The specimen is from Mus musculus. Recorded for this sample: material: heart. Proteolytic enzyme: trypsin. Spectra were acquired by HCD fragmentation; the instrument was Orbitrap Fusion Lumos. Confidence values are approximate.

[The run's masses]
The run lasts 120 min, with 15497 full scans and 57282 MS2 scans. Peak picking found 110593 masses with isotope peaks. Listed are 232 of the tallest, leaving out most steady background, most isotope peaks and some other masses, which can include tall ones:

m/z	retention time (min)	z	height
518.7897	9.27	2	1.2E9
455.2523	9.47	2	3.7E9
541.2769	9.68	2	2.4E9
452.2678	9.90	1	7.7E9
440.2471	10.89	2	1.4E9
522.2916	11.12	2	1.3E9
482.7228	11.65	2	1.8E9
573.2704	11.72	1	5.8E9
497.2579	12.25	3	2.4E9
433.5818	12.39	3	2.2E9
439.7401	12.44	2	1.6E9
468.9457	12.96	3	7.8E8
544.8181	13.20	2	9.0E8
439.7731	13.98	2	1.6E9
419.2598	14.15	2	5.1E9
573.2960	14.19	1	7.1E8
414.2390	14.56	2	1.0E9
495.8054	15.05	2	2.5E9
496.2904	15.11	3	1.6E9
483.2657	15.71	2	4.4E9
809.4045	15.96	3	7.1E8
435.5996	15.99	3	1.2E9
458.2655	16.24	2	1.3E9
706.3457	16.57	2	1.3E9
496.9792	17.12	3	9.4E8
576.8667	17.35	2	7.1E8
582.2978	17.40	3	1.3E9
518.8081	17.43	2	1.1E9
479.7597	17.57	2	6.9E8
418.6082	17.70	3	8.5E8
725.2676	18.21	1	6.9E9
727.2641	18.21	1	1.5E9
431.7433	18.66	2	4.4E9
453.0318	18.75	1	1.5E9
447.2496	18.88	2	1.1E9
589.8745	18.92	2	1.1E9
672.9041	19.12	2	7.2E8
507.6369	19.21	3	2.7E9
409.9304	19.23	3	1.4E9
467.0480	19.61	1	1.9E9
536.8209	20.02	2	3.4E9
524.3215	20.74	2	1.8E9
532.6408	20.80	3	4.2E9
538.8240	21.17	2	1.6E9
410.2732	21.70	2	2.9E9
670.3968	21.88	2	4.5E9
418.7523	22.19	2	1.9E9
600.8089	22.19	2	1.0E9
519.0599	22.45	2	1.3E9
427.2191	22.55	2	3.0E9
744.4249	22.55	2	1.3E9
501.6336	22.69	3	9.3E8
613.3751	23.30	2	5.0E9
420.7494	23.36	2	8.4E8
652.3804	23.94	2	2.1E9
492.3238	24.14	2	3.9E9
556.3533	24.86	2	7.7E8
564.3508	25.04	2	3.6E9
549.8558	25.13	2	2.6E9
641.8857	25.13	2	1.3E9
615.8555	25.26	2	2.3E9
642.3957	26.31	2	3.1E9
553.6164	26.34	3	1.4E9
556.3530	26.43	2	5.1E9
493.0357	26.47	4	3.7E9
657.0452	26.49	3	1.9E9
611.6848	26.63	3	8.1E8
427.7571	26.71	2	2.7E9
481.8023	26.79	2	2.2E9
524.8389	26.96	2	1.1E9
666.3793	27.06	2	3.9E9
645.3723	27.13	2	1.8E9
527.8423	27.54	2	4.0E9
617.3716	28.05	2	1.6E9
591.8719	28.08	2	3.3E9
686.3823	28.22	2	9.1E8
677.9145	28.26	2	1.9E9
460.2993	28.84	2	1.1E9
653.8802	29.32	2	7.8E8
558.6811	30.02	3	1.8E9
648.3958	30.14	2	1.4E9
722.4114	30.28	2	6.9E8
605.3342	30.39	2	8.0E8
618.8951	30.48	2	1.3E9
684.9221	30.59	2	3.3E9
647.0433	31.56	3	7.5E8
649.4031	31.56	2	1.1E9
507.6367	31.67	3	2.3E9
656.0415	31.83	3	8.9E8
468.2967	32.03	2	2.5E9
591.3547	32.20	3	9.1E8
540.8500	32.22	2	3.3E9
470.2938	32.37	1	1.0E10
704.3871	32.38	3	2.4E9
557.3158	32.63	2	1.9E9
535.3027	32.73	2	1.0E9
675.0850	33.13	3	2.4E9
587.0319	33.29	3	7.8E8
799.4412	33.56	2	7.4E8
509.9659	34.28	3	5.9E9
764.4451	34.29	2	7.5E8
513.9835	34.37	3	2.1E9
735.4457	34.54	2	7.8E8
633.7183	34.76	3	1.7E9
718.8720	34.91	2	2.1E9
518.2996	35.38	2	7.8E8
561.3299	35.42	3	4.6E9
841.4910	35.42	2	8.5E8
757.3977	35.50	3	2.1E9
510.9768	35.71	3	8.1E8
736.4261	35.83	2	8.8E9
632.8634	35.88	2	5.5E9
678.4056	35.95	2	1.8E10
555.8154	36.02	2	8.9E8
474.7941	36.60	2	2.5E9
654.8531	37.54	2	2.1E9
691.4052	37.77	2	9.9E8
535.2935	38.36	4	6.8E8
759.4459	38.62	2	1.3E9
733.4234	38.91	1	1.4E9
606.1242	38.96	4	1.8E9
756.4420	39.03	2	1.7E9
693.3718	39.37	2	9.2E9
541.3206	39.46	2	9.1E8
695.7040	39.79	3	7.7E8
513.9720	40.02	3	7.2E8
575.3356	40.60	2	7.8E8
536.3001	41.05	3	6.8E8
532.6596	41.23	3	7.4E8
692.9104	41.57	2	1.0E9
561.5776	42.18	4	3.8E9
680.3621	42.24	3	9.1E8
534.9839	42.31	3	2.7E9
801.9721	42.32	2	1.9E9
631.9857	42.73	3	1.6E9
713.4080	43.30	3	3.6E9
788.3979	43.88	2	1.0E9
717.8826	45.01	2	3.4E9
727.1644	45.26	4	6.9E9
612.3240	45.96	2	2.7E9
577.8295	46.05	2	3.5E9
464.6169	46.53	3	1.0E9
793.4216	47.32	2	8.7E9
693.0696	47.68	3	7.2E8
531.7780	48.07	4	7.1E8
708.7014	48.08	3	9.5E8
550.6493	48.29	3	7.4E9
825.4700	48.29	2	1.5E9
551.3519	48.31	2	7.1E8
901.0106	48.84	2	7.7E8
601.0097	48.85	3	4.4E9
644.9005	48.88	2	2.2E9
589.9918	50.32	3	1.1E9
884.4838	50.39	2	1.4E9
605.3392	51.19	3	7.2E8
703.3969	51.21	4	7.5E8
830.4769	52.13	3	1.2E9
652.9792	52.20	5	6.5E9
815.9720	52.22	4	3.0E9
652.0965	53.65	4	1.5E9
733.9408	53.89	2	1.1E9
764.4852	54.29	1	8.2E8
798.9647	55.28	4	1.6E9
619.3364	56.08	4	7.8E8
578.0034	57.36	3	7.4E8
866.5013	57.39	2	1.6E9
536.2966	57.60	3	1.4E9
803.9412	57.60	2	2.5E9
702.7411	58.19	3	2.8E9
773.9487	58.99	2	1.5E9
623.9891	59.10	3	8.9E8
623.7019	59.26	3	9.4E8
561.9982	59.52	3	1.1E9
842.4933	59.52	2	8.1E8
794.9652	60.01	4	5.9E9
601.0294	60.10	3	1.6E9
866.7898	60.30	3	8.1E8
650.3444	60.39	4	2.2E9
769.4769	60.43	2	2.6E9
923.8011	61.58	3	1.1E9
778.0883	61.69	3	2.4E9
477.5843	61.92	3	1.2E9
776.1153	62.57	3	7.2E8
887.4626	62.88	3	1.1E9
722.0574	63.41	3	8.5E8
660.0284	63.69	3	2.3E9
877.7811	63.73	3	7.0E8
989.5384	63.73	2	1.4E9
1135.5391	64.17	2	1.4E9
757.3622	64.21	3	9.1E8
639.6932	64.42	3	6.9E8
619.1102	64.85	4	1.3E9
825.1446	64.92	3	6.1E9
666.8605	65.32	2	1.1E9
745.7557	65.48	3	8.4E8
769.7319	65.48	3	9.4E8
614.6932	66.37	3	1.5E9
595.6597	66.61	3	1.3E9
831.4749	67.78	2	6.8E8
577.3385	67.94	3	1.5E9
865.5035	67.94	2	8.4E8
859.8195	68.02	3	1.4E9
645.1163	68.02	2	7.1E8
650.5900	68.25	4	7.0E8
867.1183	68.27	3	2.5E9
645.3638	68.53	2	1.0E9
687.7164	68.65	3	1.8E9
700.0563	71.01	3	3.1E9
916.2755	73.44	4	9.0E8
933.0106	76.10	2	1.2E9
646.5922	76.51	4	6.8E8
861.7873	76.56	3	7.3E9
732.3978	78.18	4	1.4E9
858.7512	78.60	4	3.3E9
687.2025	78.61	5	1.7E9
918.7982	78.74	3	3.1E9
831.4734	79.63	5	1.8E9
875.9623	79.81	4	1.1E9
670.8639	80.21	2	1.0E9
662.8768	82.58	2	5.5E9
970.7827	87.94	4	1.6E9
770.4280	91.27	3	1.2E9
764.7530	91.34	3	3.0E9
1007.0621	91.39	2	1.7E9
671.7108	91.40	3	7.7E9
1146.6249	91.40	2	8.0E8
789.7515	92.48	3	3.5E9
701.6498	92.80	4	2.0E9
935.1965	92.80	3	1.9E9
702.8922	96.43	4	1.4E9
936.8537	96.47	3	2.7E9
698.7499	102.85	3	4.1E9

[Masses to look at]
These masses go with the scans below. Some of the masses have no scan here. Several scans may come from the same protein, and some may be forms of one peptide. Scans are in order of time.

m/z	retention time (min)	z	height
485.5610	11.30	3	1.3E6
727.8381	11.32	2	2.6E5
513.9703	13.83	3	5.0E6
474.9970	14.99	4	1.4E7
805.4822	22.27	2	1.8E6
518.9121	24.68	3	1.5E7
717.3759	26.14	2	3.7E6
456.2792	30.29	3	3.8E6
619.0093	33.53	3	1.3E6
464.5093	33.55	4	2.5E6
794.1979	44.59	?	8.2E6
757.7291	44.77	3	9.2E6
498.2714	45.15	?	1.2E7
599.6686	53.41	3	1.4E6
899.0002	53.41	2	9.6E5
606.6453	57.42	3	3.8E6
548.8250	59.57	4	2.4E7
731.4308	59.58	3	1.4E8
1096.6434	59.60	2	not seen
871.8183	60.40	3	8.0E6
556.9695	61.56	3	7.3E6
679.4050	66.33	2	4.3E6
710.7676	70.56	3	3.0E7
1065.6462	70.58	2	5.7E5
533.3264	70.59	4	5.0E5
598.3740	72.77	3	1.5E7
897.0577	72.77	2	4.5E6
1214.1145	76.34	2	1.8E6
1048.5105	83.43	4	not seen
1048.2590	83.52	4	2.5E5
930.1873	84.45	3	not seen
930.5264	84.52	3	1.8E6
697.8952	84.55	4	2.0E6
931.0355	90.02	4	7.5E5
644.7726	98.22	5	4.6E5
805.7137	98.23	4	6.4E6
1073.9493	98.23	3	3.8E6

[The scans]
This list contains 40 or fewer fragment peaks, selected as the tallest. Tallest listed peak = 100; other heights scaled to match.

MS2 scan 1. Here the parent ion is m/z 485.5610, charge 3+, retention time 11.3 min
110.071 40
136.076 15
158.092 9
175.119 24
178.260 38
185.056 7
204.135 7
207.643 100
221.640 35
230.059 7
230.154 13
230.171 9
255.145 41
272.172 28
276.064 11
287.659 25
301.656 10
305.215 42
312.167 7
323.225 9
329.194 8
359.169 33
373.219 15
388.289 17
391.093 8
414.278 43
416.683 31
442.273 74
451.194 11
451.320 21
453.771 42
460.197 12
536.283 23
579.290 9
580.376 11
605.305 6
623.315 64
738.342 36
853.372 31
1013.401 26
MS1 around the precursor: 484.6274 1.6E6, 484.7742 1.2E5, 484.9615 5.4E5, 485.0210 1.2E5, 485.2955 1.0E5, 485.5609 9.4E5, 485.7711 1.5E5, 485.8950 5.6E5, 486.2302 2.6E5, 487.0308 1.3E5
Match: [TMTpro]-HC[Carbamidomethyl]DDSYTPR
Posterior probability: 99%
Could also be: n/a
From: Oxygen-dependent coproporphyrinogen-III oxidase, mitochondrial (Cpox, P36552)
Peak labels: 175.119 (y1), 272.172 (y2), 373.219 (y3), 536.283 (y4), 623.315 (y5), 738.342 (y6), 853.372 (y7), 1013.401 (y8), 442.273 (b1), 221.640 (b1++), 301.656 (b2++), 359.169 (b3++), 416.683 (b4++), 460.197 (b5++), 158.092 (y1-NH3), 255.145 (y2-NH3), 605.305 (y5-H2O), 451.194 (b5-H2O++), 414.278 (a1), 276.064 (internal-C[Carbamidomethyl]D), 391.093 (internal-C[Carbamidomethyl]DD), 110.071 (immonium H), 136.076 (immonium Y), 305.215 (cleaved tag)

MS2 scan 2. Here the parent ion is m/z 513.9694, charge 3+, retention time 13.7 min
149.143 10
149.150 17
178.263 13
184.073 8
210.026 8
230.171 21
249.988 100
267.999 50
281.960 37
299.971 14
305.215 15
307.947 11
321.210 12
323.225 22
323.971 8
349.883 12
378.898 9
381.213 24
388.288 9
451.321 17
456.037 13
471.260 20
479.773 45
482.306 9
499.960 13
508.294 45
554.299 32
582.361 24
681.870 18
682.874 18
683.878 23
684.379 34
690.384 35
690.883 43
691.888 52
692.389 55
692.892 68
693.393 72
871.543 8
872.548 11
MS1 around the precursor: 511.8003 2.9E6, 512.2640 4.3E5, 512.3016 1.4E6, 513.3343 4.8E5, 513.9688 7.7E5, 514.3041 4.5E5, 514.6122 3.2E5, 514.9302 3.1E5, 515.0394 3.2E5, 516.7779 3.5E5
Match: [TMTpro]-RRPEDMK[TMTpro]
Posterior probability: 85%
Could also be: n/a
From: Oxygen-dependent coproporphyrinogen-III oxidase, mitochondrial (Cpox, P36552)
Peak labels: 451.321 (y1), 582.361 (y2), 479.773 (b5++), 471.260 (b5-NH3++), 508.294 (parent-NH3+++), 305.215 (cleaved tag)

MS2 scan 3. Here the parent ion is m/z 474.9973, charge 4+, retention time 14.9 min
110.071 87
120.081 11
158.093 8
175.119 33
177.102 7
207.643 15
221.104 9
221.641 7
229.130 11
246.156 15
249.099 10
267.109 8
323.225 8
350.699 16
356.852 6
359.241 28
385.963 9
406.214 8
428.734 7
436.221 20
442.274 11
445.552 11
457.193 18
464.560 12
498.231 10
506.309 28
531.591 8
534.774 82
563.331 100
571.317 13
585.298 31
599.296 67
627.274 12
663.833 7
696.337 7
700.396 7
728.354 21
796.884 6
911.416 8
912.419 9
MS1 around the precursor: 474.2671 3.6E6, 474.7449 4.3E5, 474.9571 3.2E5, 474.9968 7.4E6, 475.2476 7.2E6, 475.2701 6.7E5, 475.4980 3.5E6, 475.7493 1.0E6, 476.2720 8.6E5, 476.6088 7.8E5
Match: [TMTpro]-HEERPDEHGFIAR
Posterior probability: 99%
Could also be: n/a
From: Heat shock protein beta-6 (Hspb6, Q5EBG6)
Peak labels: 175.119 (y1), 246.156 (y2), 359.241 (y3), 506.309 (y4), 563.331 (y5), 700.396 (y6), 350.699 (y6++), 663.833 (y11++), 728.354 (y12++), 442.274 (b1), 221.641 (b1++), 571.317 (b2), 428.734 (b4++), 534.774 (b6++), 356.852 (b6+++), 599.296 (b7++), 445.552 (b8+++), 696.337 (b9++), 464.560 (b9+++), 158.093 (y1-NH3), 229.130 (y2-NH3), 406.214 (y7-H2O++), 249.099 (internal-EH-H2O), 267.109 (internal-EH), 498.231 (internal-ERPD), 110.071 (immonium H), 120.081 (immonium F)

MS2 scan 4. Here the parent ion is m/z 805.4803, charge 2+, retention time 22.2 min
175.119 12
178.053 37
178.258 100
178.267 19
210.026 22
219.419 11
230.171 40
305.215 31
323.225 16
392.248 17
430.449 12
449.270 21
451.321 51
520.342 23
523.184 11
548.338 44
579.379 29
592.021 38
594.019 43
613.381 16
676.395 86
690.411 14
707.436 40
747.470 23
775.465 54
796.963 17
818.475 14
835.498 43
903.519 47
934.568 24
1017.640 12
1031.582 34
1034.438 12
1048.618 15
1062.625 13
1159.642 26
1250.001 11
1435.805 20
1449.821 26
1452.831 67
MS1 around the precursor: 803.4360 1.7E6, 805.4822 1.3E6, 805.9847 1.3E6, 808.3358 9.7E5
Match: [TMTpro]-SGVQVQQQK[TMTpro]
Posterior probability: 99%
Could also be: n/a
From: Syncoilin (Sync, Q9EPM5)
Peak labels: 451.321 (y1), 579.379 (y2), 707.436 (y3), 835.498 (y4), 934.568 (y5), 1062.625 (y6), 392.248 (b1), 449.270 (b2), 548.338 (b3), 676.395 (b4), 775.465 (b5), 903.519 (b6), 1031.582 (b7), 1159.642 (b8), 690.411 (y3-NH3), 818.475 (y4-NH3), 520.342 (a3), 747.470 (a5), 796.963 (parent-NH3++), 305.215 (cleaved tag)

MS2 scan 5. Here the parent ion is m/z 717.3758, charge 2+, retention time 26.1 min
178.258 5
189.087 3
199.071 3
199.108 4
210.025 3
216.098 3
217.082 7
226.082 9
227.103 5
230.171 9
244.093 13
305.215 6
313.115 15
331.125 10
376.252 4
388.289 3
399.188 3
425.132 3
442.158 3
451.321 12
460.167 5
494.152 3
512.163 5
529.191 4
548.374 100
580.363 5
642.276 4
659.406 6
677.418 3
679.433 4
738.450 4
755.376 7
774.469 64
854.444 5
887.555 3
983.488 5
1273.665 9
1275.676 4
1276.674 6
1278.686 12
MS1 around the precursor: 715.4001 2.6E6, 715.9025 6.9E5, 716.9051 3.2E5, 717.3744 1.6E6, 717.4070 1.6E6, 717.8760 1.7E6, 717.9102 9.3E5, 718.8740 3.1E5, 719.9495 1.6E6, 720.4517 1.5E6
Match: SENESLPEPK[TMTpro]
Posterior probability: 99%
Could also be: n/a
From: MICOS complex subunit Mic27 (Apool, Q78IK4)
Peak labels: 451.321 (y1), 548.374 (y2), 677.418 (y3), 774.469 (y4), 887.555 (y5), 217.082 (b2), 331.125 (b3), 460.167 (b4), 659.406 (y3-H2O), 199.071 (b2-H2O), 313.115 (b3-H2O), 442.158 (b4-H2O), 529.191 (b5-H2O), 642.276 (b6-H2O), 189.087 (a2), 199.108 (internal-PE-CO), 216.098 (internal-EN-CO), 226.082 (internal-EN-H2O), 227.103 (internal-PE), 244.093 (internal-EN), 305.215 (cleaved tag)

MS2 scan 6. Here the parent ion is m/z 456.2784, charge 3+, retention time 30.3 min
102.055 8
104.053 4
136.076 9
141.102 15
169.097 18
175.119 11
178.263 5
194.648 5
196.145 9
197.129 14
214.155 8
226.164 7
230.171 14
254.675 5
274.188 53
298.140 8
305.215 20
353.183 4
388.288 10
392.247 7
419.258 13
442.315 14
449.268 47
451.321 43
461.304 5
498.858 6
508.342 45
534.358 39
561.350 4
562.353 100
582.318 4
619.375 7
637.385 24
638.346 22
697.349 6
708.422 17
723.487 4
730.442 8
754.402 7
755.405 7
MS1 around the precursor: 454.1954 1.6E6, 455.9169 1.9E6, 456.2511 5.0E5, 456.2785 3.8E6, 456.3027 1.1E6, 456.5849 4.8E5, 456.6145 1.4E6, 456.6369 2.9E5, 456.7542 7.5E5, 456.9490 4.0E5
Match: [TMTpro]-SGLPAEGK[TMTpro]
Posterior probability: 99%
Could also be: n/a
From: Bcl-2-like protein 13 (Bcl2l13, P59017)
Peak labels: 451.321 (y1), 226.164 (y1++), 508.342 (y2), 254.675 (y2++), 637.385 (y3), 708.422 (y4), 392.247 (b1), 449.268 (b2), 562.353 (b3), 730.442 (b5), 619.375 (y3-H2O), 534.358 (a3), 141.102 (internal-PA-CO), 169.097 (internal-PA), 298.140 (internal-PAE), 102.055 (immonium E), 305.215 (cleaved tag)

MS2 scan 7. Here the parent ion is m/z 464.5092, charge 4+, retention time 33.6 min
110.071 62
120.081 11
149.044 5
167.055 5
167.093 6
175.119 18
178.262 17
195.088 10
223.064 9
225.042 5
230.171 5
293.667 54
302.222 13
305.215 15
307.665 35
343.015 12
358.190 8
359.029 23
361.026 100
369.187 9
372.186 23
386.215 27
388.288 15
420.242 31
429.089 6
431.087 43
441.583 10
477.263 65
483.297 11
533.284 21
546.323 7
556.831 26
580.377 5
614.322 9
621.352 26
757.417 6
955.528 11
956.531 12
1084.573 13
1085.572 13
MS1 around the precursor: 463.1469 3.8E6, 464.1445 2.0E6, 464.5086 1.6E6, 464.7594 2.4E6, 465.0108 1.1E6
Match: [TMTpro]-DGHEFK[TMTpro]FPNR
Posterior probability: 99%
Could also be: n/a
From: Galectin-1 (Lgals1, P16045)
Peak labels: 175.119 (y1), 386.215 (y3), 533.284 (y4), 483.297 (y5++), 556.831 (y6++), 621.352 (y7++), 420.242 (b1), 477.263 (b2), 614.322 (b3), 307.665 (b3++), 372.186 (b4++), 441.583 (b6+++), 369.187 (y3-NH3), 167.093 (internal-GH-CO), 195.088 (internal-GH), 580.377 (internal-FK[TMTpro]), 110.071 (immonium H), 120.081 (immonium F), 305.215 (cleaved tag)

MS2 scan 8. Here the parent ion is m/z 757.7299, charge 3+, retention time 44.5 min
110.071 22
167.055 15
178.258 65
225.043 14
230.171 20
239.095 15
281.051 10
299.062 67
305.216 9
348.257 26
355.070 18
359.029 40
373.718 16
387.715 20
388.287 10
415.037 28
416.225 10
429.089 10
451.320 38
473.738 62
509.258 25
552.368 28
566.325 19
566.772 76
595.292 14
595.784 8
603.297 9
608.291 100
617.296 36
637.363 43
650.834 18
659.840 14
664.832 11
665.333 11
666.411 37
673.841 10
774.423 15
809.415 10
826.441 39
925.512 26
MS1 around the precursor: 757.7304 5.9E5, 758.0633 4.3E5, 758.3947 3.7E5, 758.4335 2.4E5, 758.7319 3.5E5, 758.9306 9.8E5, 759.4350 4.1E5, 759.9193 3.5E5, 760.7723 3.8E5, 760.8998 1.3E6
Match: [TMTpro]-FNAHGDAN[Deamidated]TIVC[Carbamidomethyl]NTK[TMTpro]
Posterior probability: 99%
Could also be: n/a
From: Galectin-1 (Lgals1, P16045)
Peak labels: 451.320 (y1), 552.368 (y2), 666.411 (y3), 826.441 (y4), 925.512 (y5), 566.325 (b2), 637.363 (b3), 774.423 (b4), 387.715 (b4++), 416.225 (b5++), 473.738 (b6++), 509.258 (b7++), 566.772 (b8++), 617.296 (b9++), 673.841 (b10++), 809.415 (y4-NH3), 608.291 (b9-H2O++), 664.832 (b10-H2O++), 110.071 (immonium H), 305.216 (cleaved tag), 665.333 (b10-H2O++ isotope)

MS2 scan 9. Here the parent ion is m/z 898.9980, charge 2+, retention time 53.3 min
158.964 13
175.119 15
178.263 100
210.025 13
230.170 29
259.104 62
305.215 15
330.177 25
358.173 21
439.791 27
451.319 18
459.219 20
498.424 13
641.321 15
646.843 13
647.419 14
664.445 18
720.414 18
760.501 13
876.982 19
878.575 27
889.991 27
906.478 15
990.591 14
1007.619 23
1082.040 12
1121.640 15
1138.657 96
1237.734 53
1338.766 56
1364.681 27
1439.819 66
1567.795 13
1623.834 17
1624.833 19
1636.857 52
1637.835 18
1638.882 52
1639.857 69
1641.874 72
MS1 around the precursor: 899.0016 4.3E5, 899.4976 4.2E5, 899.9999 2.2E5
Match: SGNVTTVMETIGRK[TMTpro]
Posterior probability: 99%
Could also be: n/a
From: Complex I assembly factor ACAD9, mitochondrial (Acad9, Q8JZN5)
Peak labels: 451.319 (y1), 664.445 (y3), 878.575 (y5), 1007.619 (y6), 1138.657 (y7), 1237.734 (y8), 1338.766 (y9), 1439.819 (y10), 720.414 (y10++), 259.104 (b3), 358.173 (b4), 459.219 (b5), 647.419 (y3-NH3), 760.501 (y4-NH3), 990.591 (y6-NH3), 1121.640 (y7-NH3), 641.321 (b7-H2O), 330.177 (a4), 889.991 (parent-H2O++), 305.215 (cleaved tag)

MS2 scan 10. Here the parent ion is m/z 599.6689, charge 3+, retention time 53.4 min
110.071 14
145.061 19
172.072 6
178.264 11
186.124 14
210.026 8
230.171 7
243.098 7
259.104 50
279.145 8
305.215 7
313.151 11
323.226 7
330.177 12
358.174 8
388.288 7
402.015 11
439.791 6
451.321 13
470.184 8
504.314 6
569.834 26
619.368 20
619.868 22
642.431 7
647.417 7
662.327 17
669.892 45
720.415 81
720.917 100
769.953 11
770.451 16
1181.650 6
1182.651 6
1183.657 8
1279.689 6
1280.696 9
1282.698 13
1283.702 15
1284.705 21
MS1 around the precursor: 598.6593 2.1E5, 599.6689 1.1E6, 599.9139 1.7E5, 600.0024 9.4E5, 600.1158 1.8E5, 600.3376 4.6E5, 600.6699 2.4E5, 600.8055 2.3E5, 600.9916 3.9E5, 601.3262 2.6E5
Same neutral mass as scan 9, at another charge and at about the same time. Shared peaks include that scan's b3, b4, y1 and y10++.
Match: SGNVTTVMETIGRK[TMTpro]
Posterior probability: 99%
Could also be: n/a
From: Complex I assembly factor ACAD9, mitochondrial (Acad9, Q8JZN5)
Peak labels: 451.321 (y1), 439.791 (y5++), 504.314 (y6++), 569.834 (y7++), 619.368 (y8++), 669.892 (y9++), 720.415 (y10++), 769.953 (y11++), 145.061 (b2), 259.104 (b3), 358.174 (b4), 647.417 (y3-NH3), 330.177 (a4), 172.072 (internal-GN), 305.215 (cleaved tag), 619.868 (y8++ isotope), 720.917 (y10++ isotope), 770.451 (y11++ isotope)

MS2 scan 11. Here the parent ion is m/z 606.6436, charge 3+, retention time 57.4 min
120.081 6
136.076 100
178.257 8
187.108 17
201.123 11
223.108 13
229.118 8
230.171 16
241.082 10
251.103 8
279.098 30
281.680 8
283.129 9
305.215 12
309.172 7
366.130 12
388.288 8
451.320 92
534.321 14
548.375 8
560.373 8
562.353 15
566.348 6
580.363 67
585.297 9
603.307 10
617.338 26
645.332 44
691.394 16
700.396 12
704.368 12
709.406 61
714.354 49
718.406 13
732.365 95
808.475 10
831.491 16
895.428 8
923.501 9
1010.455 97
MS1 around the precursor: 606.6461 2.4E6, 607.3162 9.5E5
Match: [TMTpro]-N[Ammonia-loss]GWSYDVEEK[TMTpro]
Posterior probability: 70%
Could also be: n/a
From: NADH dehydrogenase [ubiquinone] iron-sulfur protein 4, mitochondrial (Ndufs4, Q9CXZ1), if the peptide is right
Peak labels: 451.320 (y1), 580.363 (y2), 709.406 (y3), 808.475 (y4), 923.501 (y5), 645.332 (b3), 732.365 (b4), 895.428 (b5), 1010.455 (b6), 562.353 (y2-H2O), 281.680 (y2-H2O++), 691.394 (y3-H2O), 714.354 (b4-H2O), 617.338 (a3), 704.368 (a4), 201.123 (internal-VE-CO), 223.108 (internal-SY-CO), 229.118 (internal-VE), 251.103 (internal-SY), 279.098 (internal-YD), 366.130 (internal-SYD), 136.076 (immonium Y), 305.215 (cleaved tag)

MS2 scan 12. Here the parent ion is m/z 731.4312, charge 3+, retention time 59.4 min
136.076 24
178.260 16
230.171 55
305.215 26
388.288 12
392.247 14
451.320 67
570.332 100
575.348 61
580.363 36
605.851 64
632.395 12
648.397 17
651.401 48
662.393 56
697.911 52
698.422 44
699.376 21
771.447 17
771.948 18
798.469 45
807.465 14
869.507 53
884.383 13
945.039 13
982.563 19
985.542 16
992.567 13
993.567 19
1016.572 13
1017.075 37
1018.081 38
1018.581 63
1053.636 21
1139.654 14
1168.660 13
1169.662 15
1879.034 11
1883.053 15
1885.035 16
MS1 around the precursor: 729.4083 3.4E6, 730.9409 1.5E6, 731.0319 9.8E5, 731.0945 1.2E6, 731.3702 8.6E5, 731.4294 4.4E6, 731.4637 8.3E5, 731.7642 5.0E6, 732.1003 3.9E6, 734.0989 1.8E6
Match: [TMTpro]-SAK[TMTpro]EDAIAFAEK[TMTpro]
Posterior probability: 99%
Could also be: n/a
From: NADH dehydrogenase [ubiquinone] iron-sulfur protein 4, mitochondrial (Ndufs4, Q9CXZ1)
Peak labels: 451.320 (y1), 580.363 (y2), 651.401 (y3), 798.469 (y4), 869.507 (y5), 1053.636 (y7), 1168.660 (y8), 392.247 (b1), 1139.654 (b5), 570.332 (b5++), 605.851 (b6++), 662.393 (b7++), 697.911 (b8++), 771.447 (b9++), 305.215 (cleaved tag), 771.948 (b9++ isotope), 1169.662 (y8 isotope)

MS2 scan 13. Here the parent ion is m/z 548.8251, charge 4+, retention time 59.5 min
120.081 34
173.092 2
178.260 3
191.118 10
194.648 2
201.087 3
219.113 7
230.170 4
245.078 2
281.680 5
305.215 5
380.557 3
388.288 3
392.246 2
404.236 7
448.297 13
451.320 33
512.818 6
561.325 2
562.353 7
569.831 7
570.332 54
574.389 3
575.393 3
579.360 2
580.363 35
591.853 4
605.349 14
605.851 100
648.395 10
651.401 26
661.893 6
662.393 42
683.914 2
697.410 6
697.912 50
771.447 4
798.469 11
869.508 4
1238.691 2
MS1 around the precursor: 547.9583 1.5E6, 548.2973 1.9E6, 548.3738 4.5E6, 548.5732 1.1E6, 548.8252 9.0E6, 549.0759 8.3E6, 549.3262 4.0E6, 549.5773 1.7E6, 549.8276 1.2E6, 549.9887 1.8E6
The same neutral mass as scan 12, at another charge and at about the same time. Shared peaks include that scan's b7++, b8++, b9++, y1, y2, y3, y4 and y5.
Match: [TMTpro]-SAK[TMTpro]EDAIAFAEK[TMTpro]
Posterior probability: 99%
Could also be: n/a
From: NADH dehydrogenase [ubiquinone] iron-sulfur protein 4, mitochondrial (Ndufs4, Q9CXZ1)
Peak labels: 451.320 (y1), 580.363 (y2), 651.401 (y3), 798.469 (y4), 869.508 (y5), 392.246 (b1), 448.297 (b3++), 512.818 (b4++), 570.332 (b5++), 605.851 (b6++), 662.393 (b7++), 697.912 (b8++), 771.447 (b9++), 562.353 (y2-H2O), 281.680 (y2-H2O++), 561.325 (b5-H2O++), 173.092 (internal-AE-CO), 191.118 (internal-AF-CO), 201.087 (internal-AE), 219.113 (internal-AF), 245.078 (internal-ED), 120.081 (immonium F), 305.215 (cleaved tag)

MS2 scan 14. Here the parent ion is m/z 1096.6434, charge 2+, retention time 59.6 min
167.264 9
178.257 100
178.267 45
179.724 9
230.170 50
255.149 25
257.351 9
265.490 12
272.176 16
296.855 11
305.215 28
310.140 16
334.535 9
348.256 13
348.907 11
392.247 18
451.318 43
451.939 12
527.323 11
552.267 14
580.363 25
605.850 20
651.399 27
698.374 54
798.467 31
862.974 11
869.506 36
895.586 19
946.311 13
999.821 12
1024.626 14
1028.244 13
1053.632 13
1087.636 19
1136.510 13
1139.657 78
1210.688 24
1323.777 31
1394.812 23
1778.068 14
The same neutral mass as scan 12, in a different charge state and at about the same time. The peaks in common include scan 12's b5, b6++, y1, y2, y3, y4, y5 and y7.
Match: [TMTpro]-SAK[TMTpro]EDAIAFAEK[TMTpro]
Posterior probability: 99%
Could also be: n/a
From: NADH dehydrogenase [ubiquinone] iron-sulfur protein 4, mitochondrial (Ndufs4, Q9CXZ1)
Peak labels: 451.318 (y1), 580.363 (y2), 651.399 (y3), 798.467 (y4), 869.506 (y5), 1053.632 (y7), 527.323 (y7++), 392.247 (b1), 895.586 (b3), 1024.626 (b4), 1139.657 (b5), 1210.688 (b6), 605.850 (b6++), 1323.777 (b7), 1394.812 (b8), 862.974 (b11-NH3++), 1087.636 (parent-H2O++), 305.215 (cleaved tag)

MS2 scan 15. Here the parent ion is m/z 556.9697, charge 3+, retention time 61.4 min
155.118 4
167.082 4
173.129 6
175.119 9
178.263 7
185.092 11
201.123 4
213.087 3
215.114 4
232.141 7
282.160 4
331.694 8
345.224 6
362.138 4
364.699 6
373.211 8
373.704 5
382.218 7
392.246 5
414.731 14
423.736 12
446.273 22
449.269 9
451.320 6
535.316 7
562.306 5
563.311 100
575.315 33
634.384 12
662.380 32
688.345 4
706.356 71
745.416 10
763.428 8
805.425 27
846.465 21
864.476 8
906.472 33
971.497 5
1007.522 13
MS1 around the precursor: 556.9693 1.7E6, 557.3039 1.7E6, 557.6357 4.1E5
Match: [TMTpro]-SGNVTTVMETIGR
Posterior probability: 99%
Could also be: n/a
From: Complex I assembly factor ACAD9, mitochondrial (Acad9, Q8JZN5)
Peak labels: 175.119 (y1), 232.141 (y2), 345.224 (y3), 446.273 (y4), 575.315 (y5), 706.356 (y6), 805.425 (y7), 906.472 (y8), 1007.522 (y9), 392.246 (b1), 449.269 (b2), 563.311 (b3), 662.380 (b4), 763.428 (b5), 864.476 (b6), 215.114 (y2-NH3), 688.345 (y6-H2O), 745.416 (b5-H2O), 846.465 (b6-H2O), 535.316 (a3), 634.384 (a4), 173.129 (internal-VT-CO), 201.123 (internal-VT), 362.138 (internal-MET)

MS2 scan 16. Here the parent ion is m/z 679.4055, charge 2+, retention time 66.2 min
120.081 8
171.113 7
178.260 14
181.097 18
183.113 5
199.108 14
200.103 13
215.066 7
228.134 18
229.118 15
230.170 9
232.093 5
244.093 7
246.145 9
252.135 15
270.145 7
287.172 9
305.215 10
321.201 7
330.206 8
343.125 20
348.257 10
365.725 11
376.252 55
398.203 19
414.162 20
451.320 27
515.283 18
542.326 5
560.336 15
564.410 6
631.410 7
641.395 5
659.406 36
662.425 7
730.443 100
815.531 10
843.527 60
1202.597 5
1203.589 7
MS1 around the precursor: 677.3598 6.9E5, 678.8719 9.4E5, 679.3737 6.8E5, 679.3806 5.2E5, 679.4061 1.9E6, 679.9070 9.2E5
Match: [TMTpro]-APSVALPTAQV
Posterior probability: 99%
Could also be: n/a
From: Heat shock protein beta-6 (Hspb6, Q5EBG6)
Peak labels: 246.145 (y2), 515.283 (y5), 376.252 (b1), 560.336 (b3), 659.406 (b4), 730.443 (b5), 843.527 (b6), 228.134 (y2-H2O), 229.118 (y2-NH3), 542.326 (b3-H2O), 641.395 (b4-H2O), 348.257 (a1), 631.410 (a4), 815.531 (a6), 171.113 (internal-VA), 181.097 (internal-PT-H2O), 199.108 (internal-PT), 200.103 (internal-AQ), 252.135 (internal-PTA-H2O), 270.145 (internal-PTA), 398.203 (internal-PTAQ), 305.215 (cleaved tag)

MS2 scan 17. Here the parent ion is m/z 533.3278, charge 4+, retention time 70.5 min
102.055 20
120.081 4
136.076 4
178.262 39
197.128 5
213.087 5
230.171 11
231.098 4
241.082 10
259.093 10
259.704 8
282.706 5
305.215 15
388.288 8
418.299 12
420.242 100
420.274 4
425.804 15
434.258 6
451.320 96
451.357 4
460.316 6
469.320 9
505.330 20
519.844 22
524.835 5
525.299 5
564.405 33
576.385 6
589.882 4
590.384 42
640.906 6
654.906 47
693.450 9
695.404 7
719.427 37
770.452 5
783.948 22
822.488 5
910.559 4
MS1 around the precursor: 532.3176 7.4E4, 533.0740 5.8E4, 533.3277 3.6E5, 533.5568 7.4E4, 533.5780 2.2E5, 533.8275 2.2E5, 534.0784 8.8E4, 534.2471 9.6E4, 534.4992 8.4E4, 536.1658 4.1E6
Match: [TMTpro]-LK[TMTpro]SEIEEELK[TMTpro]
Posterior probability: 99%
Could also be: n/a
From: Bcl-2-like protein 13 (Bcl2l13, P59017)
Peak labels: 451.320 (y1), 564.405 (y2), 282.706 (y2++), 693.450 (y3), 822.488 (y4), 418.299 (b1), 425.804 (b2++), 469.320 (b3++), 590.384 (b5++), 654.906 (b6++), 719.427 (b7++), 783.948 (b8++), 460.316 (b3-H2O++), 524.835 (b4-H2O++), 231.098 (internal-EE-CO), 241.082 (internal-EE-H2O), 259.093 (internal-EE), 102.055 (immonium E), 305.215 (cleaved tag)

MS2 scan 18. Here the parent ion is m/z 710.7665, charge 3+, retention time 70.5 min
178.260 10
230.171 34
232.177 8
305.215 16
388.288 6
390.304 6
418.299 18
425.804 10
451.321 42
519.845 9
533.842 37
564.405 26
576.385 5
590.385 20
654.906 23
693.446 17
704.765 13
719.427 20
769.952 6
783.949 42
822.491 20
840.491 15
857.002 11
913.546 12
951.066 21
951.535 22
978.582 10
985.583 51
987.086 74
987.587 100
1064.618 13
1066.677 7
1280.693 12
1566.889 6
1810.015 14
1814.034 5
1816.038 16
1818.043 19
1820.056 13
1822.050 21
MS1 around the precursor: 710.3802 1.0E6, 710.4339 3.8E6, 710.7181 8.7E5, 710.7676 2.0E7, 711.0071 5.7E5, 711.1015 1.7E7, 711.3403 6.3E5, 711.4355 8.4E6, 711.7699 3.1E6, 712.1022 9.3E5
The same neutral mass as scan 17, in a different charge state and at about the same time. Recurring here: scan 17's b5++, b6++, b7++, b8++, y1, y2, y3 and y4.
Match: [TMTpro]-LK[TMTpro]SEIEEELK[TMTpro]
Posterior probability: 99%
Could also be: n/a
From: Bcl-2-like protein 13 (Bcl2l13, P59017)
Peak labels: 451.321 (y1), 564.405 (y2), 693.446 (y3), 822.491 (y4), 951.535 (y5), 1064.618 (y6), 1280.693 (y8), 857.002 (y9++), 418.299 (b1), 425.804 (b2++), 1066.677 (b4), 533.842 (b4++), 590.385 (b5++), 654.906 (b6++), 719.427 (b7++), 1566.889 (b8), 783.949 (b8++), 840.491 (b9++), 390.304 (a1), 704.765 (parent-H2O+++), 305.215 (cleaved tag)

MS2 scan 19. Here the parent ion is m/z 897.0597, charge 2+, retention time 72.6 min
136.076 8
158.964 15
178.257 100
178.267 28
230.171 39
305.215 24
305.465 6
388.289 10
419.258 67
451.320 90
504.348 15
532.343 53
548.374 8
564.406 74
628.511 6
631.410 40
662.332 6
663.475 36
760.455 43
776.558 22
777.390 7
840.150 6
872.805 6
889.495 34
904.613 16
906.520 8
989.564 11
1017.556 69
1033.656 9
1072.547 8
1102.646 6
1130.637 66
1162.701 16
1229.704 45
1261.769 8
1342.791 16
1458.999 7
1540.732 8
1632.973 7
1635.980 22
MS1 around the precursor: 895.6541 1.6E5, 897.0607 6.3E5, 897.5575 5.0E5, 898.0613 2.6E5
Match: [TMTpro]-NIVEEQLVLK[TMTpro]
Posterior probability: 99%
Could also be: n/a
From: Complex I assembly factor ACAD9, mitochondrial (Acad9, Q8JZN5)
Peak labels: 451.320 (y1), 564.406 (y2), 663.475 (y3), 776.558 (y4), 904.613 (y5), 1033.656 (y6), 1162.701 (y7), 1261.769 (y8), 419.258 (b1), 532.343 (b2), 631.410 (b3), 760.455 (b4), 889.495 (b5), 1017.556 (b6), 1130.637 (b7), 1229.704 (b8), 1342.791 (b9), 504.348 (a2), 989.564 (a6), 1102.646 (a7), 305.215 (cleaved tag)

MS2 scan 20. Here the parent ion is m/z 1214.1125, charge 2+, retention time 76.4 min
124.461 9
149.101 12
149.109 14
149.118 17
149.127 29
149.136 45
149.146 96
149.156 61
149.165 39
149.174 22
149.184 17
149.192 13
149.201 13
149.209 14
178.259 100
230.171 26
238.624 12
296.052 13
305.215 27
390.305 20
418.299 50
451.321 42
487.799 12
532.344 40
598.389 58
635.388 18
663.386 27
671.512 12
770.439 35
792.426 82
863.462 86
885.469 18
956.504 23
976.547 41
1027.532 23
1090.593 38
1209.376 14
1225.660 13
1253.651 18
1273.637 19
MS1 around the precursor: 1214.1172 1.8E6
Match: [TMTpro]-LNMEAINYM[Oxidation]AADGDFK[TMTpro]
Posterior probability: 99%
Could also be: n/a
From: Galectin-1 (Lgals1, P16045)
Peak labels: 451.321 (y1), 598.389 (y2), 770.439 (y4), 885.469 (y5), 956.504 (y6), 1027.532 (y7), 418.299 (b1), 532.344 (b2), 663.386 (b3), 792.426 (b4), 863.462 (b5), 976.547 (b6), 1090.593 (b7), 1253.651 (b8), 1273.637 (y9-CH4SO), 390.305 (a1), 635.388 (a3), 1225.660 (a8), 305.215 (cleaved tag)

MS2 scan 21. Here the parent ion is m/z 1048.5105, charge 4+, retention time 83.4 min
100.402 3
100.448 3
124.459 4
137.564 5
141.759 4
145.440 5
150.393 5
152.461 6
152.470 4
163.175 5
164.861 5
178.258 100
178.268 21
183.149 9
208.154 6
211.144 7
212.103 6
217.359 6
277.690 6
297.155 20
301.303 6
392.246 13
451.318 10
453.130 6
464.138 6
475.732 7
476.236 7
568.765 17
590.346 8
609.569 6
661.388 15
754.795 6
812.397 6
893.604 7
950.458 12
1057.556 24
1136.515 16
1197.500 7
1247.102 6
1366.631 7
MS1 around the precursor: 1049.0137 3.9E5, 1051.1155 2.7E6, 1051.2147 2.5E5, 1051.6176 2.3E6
Match: [TMTpro]-SPTAC[Carbamidomethyl]EGEMVATEGSLP[Oxidation]AQPIPNTEEDPLSVEDLER isolated at M+2
Posterior probability: 15%
Could also be: [TMTpro]-SPTAC[Carbamidomethyl]EGEMVATEGSLPAQP[Oxidation]IPNTEEDPLSVEDLER isolated at M+2 (15%); [TMTpro]-SPTAC[Carbamidomethyl]EGEMVATEGSLPAQPIP[Oxidation]NTEEDPLSVEDLER isolated at M+2 (15%); [TMTpro]-SPTAC[Carbamidomethyl]EGEM[Oxidation]VATEGSLPAQPIPNTEEDPLSVEDLER isolated at M+2 (15%)
From: Syncoilin (Sync, Q9EPM5), if the peptide is right
Peak labels, assuming the first: 1057.556 (y9), 392.246 (b1), 590.346 (b3), 661.388 (b4), 950.458 (b6), 1136.515 (b8), 1366.631 (b10), 297.155 (internal-AQP)

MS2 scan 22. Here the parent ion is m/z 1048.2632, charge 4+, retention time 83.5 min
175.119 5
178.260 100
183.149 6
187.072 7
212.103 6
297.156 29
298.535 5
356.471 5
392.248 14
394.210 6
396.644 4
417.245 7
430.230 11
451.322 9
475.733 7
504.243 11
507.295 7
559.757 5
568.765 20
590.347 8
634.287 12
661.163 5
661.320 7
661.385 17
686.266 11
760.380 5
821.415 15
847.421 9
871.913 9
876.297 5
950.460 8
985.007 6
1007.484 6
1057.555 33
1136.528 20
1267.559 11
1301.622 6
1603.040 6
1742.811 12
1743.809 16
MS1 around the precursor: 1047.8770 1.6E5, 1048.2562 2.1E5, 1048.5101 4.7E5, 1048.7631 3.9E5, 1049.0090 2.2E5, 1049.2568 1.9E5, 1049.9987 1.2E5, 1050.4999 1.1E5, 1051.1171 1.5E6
Match: [TMTpro]-SPTAC[Carbamidomethyl]EGEMVATEGSLP[Oxidation]AQPIPNTEEDPLSVEDLER isolated at M+1
Posterior probability: 45%
Could also be: [TMTpro]-SPTAC[Carbamidomethyl]EGEMVATEGSLPAQP[Oxidation]IPNTEEDPLSVEDLER isolated at M+1 (40%)
From: Syncoilin (Sync, Q9EPM5)
Peak labels, assuming the first: 175.119 (y1), 417.245 (y3), 661.320 (y5), 760.380 (y6), 847.421 (y7), 1057.555 (y9), 1301.622 (y11), 1742.811 (y15), 871.913 (y15++), 392.248 (b1), 590.347 (b3), 661.385 (b4), 821.415 (b5), 950.460 (b6), 1007.484 (b7), 1136.528 (b8), 1267.559 (b9), 297.156 (internal-AQP), 686.266 (internal-PNTEED), 1743.809 (y15 isotope)

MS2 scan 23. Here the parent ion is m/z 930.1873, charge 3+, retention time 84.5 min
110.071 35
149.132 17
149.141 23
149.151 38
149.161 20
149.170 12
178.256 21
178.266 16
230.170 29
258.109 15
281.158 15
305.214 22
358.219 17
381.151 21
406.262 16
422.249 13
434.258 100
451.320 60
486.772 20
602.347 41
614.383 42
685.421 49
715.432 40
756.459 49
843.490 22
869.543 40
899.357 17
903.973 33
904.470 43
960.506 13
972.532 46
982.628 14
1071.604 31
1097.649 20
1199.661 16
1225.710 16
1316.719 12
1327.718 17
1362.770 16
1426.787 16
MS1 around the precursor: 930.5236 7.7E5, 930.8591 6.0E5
Match: [TMTpro]-EPALQEVQQVHQDILAAYK[TMTpro]
Posterior probability: 99%
Could also be: n/a
From: Syncoilin (Sync, Q9EPM5)
Peak labels: 451.320 (y1), 614.383 (y2), 685.421 (y3), 756.459 (y4), 869.543 (y5), 982.628 (y6), 1097.649 (y7), 1225.710 (y8), 1362.770 (y9), 434.258 (b1), 602.347 (b3), 715.432 (b4), 843.490 (b5), 972.532 (b6), 1071.604 (b7), 1199.661 (b8), 1327.718 (b9), 1426.787 (b10), 903.973 (b13++), 960.506 (b14++), 406.262 (a1), 258.109 (internal-QE), 381.151 (internal-HQD), 110.071 (immonium H), 305.214 (cleaved tag), 904.470 (b13++ isotope)

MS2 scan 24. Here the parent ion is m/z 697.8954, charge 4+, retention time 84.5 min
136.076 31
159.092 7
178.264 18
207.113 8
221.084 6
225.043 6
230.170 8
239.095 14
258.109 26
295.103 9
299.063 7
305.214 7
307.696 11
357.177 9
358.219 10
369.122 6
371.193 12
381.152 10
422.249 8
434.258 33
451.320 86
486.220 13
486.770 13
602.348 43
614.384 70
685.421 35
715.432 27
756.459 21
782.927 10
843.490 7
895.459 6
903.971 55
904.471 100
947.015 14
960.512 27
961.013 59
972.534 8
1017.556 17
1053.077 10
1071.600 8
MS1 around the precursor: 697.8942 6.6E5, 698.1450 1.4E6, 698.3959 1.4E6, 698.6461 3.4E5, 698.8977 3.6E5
The same neutral mass as scan 23, in a different charge state and at about the same time. The peaks in common include scan 23's b6, b7, b13++, b14++, y1, y2, y3 and y4.
Match: [TMTpro]-EPALQEVQQVHQDILAAYK[TMTpro]
Posterior probability: 99%
Could also be: n/a
From: Syncoilin (Sync, Q9EPM5)
Peak labels: 451.320 (y1), 614.384 (y2), 307.696 (y2++), 685.421 (y3), 756.459 (y4), 434.258 (b1), 602.348 (b3), 715.432 (b4), 843.490 (b5), 972.534 (b6), 1071.600 (b7), 903.971 (b13++), 960.512 (b14++), 895.459 (b13-NH3++), 258.109 (internal-QE), 357.177 (internal-QEV), 371.193 (internal-LQE), 381.152 (internal-HQD), 136.076 (immonium Y), 305.214 (cleaved tag), 904.471 (b13++ isotope), 961.013 (b14++ isotope)

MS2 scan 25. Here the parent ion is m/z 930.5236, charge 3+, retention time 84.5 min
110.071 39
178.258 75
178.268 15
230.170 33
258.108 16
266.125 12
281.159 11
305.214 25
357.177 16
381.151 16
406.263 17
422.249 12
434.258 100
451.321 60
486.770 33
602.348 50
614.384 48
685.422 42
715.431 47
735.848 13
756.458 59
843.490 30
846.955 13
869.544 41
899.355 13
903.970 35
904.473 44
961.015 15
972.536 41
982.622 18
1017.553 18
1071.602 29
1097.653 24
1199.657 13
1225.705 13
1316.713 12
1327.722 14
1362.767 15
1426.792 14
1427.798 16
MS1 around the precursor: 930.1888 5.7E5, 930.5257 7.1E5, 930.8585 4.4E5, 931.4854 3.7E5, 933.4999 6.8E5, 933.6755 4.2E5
Match: [TMTpro]-EPALQEVQQVHQDILAAYK[TMTpro] isolated at M+1
Posterior probability: 90%
Could also be: n/a
From: Syncoilin (Sync, Q9EPM5)
Peak labels: 451.321 (y1), 614.384 (y2), 685.422 (y3), 756.458 (y4), 869.544 (y5), 982.622 (y6), 1097.653 (y7), 1225.705 (y8), 1362.767 (y9), 434.258 (b1), 602.348 (b3), 715.431 (b4), 843.490 (b5), 972.536 (b6), 1071.602 (b7), 1199.657 (b8), 1327.722 (b9), 1426.792 (b10), 903.970 (b13++), 406.263 (a1), 258.108 (internal-QE), 266.125 (internal-HQ), 357.177 (internal-QEV), 381.151 (internal-HQD), 110.071 (immonium H), 305.214 (cleaved tag), 904.473 (b13++ isotope), 1427.798 (b10 isotope)

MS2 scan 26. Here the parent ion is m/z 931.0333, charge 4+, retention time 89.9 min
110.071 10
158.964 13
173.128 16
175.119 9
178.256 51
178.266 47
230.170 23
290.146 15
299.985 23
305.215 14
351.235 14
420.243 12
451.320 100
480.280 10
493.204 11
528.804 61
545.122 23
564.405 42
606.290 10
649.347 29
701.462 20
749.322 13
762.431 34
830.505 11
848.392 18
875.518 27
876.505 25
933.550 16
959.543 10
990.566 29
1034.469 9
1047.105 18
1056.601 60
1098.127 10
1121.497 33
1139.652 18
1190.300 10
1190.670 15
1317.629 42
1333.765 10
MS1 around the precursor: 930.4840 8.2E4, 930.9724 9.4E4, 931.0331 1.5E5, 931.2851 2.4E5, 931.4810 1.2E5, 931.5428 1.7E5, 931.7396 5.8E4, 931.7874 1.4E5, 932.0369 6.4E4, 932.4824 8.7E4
Match: [TMTpro]-DTQLITVDEK[TMTpro]LDITTLTGVPEEHIK[TMTpro]
Posterior probability: 99%
Could also be: n/a
From: NADH dehydrogenase [ubiquinone] iron-sulfur protein 4, mitochondrial (Ndufs4, Q9CXZ1)
Peak labels: 451.320 (y1), 564.405 (y2), 701.462 (y3), 351.235 (y3++), 830.505 (y4), 959.543 (y5), 480.280 (y5++), 1056.601 (y6), 528.804 (y6++), 420.243 (b1), 649.347 (b3), 762.431 (b4), 875.518 (b5), 1190.670 (b8), 876.505 (b10++), 990.566 (b12++), 1047.105 (b13++), 493.204 (internal-PEEH), 606.290 (internal-PEEHI), 110.071 (immonium H), 305.215 (cleaved tag)

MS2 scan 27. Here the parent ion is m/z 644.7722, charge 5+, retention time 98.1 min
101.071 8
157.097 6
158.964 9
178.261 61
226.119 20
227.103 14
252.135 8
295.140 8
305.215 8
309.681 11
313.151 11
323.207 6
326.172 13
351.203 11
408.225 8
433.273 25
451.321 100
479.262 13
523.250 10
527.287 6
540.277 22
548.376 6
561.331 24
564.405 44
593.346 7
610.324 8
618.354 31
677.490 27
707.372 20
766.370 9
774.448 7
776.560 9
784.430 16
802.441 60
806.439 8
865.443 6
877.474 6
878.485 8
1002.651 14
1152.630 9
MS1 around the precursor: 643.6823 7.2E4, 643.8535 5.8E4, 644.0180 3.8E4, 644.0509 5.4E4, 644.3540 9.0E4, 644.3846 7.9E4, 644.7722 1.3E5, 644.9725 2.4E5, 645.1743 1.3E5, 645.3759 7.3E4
Match: [TMTpro]-QQGPSPPGVQLDVAPQSLNPEVLLK[TMTpro]
Posterior probability: 90%
Could also be: n/a
From: Bcl-2-like protein 13 (Bcl2l13, P59017)
Peak labels: 451.321 (y1), 564.405 (y2), 677.490 (y3), 776.560 (y4), 1002.651 (y6), 433.273 (b1), 561.331 (b2), 618.354 (b3), 802.441 (b5), 1152.630 (b9), 784.430 (b5-H2O), 774.448 (a5), 157.097 (internal-GV), 226.119 (internal-PQ), 227.103 (internal-PE), 252.135 (internal-PPG), 295.140 (internal-PQS-H2O), 313.151 (internal-PQS), 326.172 (internal-PEV), 351.203 (internal-PPGV), 479.262 (internal-PPGVQ), 540.277 (internal-PQSLN), 610.324 (internal-PGVQLD), 101.071 (immonium Q), 305.215 (cleaved tag)

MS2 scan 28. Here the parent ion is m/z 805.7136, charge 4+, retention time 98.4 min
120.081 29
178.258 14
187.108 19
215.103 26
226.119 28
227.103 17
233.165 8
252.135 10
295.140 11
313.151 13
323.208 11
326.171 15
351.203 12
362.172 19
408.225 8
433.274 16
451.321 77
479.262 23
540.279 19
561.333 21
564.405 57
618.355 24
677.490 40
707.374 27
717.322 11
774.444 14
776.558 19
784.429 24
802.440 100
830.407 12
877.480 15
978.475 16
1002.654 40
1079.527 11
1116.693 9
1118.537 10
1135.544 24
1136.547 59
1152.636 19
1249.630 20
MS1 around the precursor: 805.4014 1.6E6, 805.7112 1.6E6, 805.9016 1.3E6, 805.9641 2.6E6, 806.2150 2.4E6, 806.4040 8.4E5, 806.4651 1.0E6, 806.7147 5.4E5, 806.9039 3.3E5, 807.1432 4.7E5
Same neutral mass as scan 27, in a different charge state and at about the same time. Recurring here: that scan's b3, b5, b9, y1, y2, y3, y4 and y6.
Match: [TMTpro]-QQGPSPPGVQLDVAPQSLNPEVLLK[TMTpro]
Posterior probability: 90%
Could also be: n/a
From: Bcl-2-like protein 13 (Bcl2l13, P59017)
Peak labels: 451.321 (y1), 564.405 (y2), 677.490 (y3), 776.558 (y4), 1002.654 (y6), 1116.693 (y7), 433.274 (b1), 561.333 (b2), 618.355 (b3), 802.440 (b5), 1152.636 (b9), 784.429 (b5-H2O), 774.444 (a5), 187.108 (internal-DV-CO), 215.103 (internal-DV), 226.119 (internal-PQ), 227.103 (internal-PE), 252.135 (internal-PPG), 295.140 (internal-PQS-H2O), 313.151 (internal-PQS), 326.171 (internal-PEV), 351.203 (internal-PPGV), 479.262 (internal-PPGVQ), 540.279 (internal-PQSLN)

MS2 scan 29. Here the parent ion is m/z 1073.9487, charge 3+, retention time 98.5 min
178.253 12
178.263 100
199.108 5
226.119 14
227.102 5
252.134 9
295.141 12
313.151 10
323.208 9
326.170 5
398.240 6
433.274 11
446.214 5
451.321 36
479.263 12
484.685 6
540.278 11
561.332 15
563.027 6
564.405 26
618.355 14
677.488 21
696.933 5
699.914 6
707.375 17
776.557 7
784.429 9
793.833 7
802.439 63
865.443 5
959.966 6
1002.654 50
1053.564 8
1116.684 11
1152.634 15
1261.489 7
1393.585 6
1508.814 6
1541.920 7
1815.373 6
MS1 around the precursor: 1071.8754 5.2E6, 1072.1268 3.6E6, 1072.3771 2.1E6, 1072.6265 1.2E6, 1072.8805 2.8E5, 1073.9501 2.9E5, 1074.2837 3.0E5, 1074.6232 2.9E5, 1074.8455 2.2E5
The same neutral mass as scan 27, in a different charge state and at about the same time. Recurring here: that scan's b3, b5, b9, y1, y2, y3, y4 and y6.
Match: [TMTpro]-QQGPSPPGVQLDVAPQSLNPEVLLK[TMTpro]
Posterior probability: 99%
Could also be: n/a
From: Bcl-2-like protein 13 (Bcl2l13, P59017)
Peak labels: 451.321 (y1), 564.405 (y2), 677.488 (y3), 776.557 (y4), 1002.654 (y6), 1541.920 (y11), 433.274 (b1), 561.332 (b2), 618.355 (b3), 802.439 (b5), 1053.564 (b8), 1152.634 (b9), 1508.814 (b12), 784.429 (b5-H2O), 199.108 (internal-PE-CO), 226.119 (internal-PQ), 227.102 (internal-PE), 252.134 (internal-PPG), 295.141 (internal-PQS-H2O), 313.151 (internal-PQS), 326.170 (internal-PEV), 398.240 (internal-GVQL), 479.263 (internal-PPGVQ), 540.278 (internal-PQSLN)

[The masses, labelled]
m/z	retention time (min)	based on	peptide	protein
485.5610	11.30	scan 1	[TMTpro]-HC[Carbamidomethyl]DDSYTPR	Cpox
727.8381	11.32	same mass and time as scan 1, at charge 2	[TMTpro]-HC[Carbamidomethyl]DDSYTPR	Cpox
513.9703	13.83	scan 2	[TMTpro]-RRPEDMK[TMTpro]	Cpox
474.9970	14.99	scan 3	[TMTpro]-HEERPDEHGFIAR	Hspb6
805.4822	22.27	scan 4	[TMTpro]-SGVQVQQQK[TMTpro]	Sync
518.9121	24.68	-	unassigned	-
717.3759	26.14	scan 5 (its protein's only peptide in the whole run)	SENESLPEPK[TMTpro]	Apool (rests on one peptide)
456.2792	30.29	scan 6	[TMTpro]-SGLPAEGK[TMTpro]	Bcl2l13
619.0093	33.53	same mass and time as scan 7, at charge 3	[TMTpro]-DGHEFK[TMTpro]FPNR	Lgals1
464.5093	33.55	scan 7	[TMTpro]-DGHEFK[TMTpro]FPNR	Lgals1
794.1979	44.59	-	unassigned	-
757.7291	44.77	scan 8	[TMTpro]-FNAHGDAN[Deamidated]TIVC[Carbamidomethyl]NTK[TMTpro]	Lgals1
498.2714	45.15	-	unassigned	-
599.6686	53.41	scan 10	SGNVTTVMETIGRK[TMTpro]	Acad9
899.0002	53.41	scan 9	SGNVTTVMETIGRK[TMTpro]	Acad9
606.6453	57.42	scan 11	[TMTpro]-N[Ammonia-loss]GWSYDVEEK[TMTpro] (uncertain)	Ndufs4, if the peptide is right
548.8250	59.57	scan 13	[TMTpro]-SAK[TMTpro]EDAIAFAEK[TMTpro]	Ndufs4
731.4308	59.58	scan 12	[TMTpro]-SAK[TMTpro]EDAIAFAEK[TMTpro]	Ndufs4
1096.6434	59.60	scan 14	[TMTpro]-SAK[TMTpro]EDAIAFAEK[TMTpro]	Ndufs4
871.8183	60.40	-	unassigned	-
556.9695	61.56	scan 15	[TMTpro]-SGNVTTVMETIGR	Acad9
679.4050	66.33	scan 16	[TMTpro]-APSVALPTAQV	Hspb6
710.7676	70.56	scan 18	[TMTpro]-LK[TMTpro]SEIEEELK[TMTpro]	Bcl2l13
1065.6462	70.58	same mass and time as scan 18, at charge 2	[TMTpro]-LK[TMTpro]SEIEEELK[TMTpro]	Bcl2l13
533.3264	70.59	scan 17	[TMTpro]-LK[TMTpro]SEIEEELK[TMTpro]	Bcl2l13
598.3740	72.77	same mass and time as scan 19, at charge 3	[TMTpro]-NIVEEQLVLK[TMTpro]	Acad9
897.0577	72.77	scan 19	[TMTpro]-NIVEEQLVLK[TMTpro]	Acad9
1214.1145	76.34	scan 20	[TMTpro]-LNMEAINYM[Oxidation]AADGDFK[TMTpro]	Lgals1
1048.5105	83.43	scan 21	[TMTpro]-SPTAC[Carbamidomethyl]EGEMVATEGSLP[Oxidation]AQPIPNTEEDPLSVEDLER isolated at M+2 (only a guess)	Sync, if the peptide is right
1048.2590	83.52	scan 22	[TMTpro]-SPTAC[Carbamidomethyl]EGEMVATEGSLP[Oxidation]AQPIPNTEEDPLSVEDLER isolated at M+1 (site uncertain)	Sync
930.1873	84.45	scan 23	[TMTpro]-EPALQEVQQVHQDILAAYK[TMTpro]	Sync
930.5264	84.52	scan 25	[TMTpro]-EPALQEVQQVHQDILAAYK[TMTpro] isolated at M+1	Sync
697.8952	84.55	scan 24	[TMTpro]-EPALQEVQQVHQDILAAYK[TMTpro]	Sync
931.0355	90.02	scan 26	[TMTpro]-DTQLITVDEK[TMTpro]LDITTLTGVPEEHIK[TMTpro]	Ndufs4
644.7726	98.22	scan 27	[TMTpro]-QQGPSPPGVQLDVAPQSLNPEVLLK[TMTpro]	Bcl2l13
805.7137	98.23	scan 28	[TMTpro]-QQGPSPPGVQLDVAPQSLNPEVLLK[TMTpro]	Bcl2l13
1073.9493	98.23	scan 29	[TMTpro]-QQGPSPPGVQLDVAPQSLNPEVLLK[TMTpro]	Bcl2l13

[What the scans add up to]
- Scans 1 and 2: 2 peptides of Oxygen-dependent coproporphyrinogen-III oxidase, mitochondrial (Cpox, P36552). These scans cover residues 132-138 and 361-369 of its 443 residues.
- Scans 3 and 16: 2 peptides of Heat shock protein beta-6 (Hspb6, Q5EBG6). These scans cover residues 57-67 and 103-115 of its 162 residues.
- Scans 4, 22, 23, 24 and 25: 3 peptides of Syncoilin (Sync, Q9EPM5). These scans cover residues 128-163, 194-212 and 415-423 of its 470 residues. Scan 21 may belong here too.
- Scans 6, 17, 18, 27, 28 and 29: 3 peptides of Bcl-2-like protein 13 (Bcl2l13, P59017). These scans cover residues 31-65 and 400-407 of its 434 residues.
- Scans 7, 8 and 20: 3 peptides of Galectin-1 (Lgals1, P16045). These scans cover residues 50-64 and 103-128 of its 135 residues.
- Scans 9, 10, 15 and 19: 3 peptides of Complex I assembly factor ACAD9, mitochondrial (Acad9, Q8JZN5). These scans cover residues 461-474 and 526-535 of its 625 residues.
- Scans 12, 13, 14 and 26: 2 peptides of NADH dehydrogenase [ubiquinone] iron-sulfur protein 4, mitochondrial (Ndufs4, Q9CXZ1). These scans cover residues 49-73 and 129-140 of its 175 residues. Scan 11 may belong here too.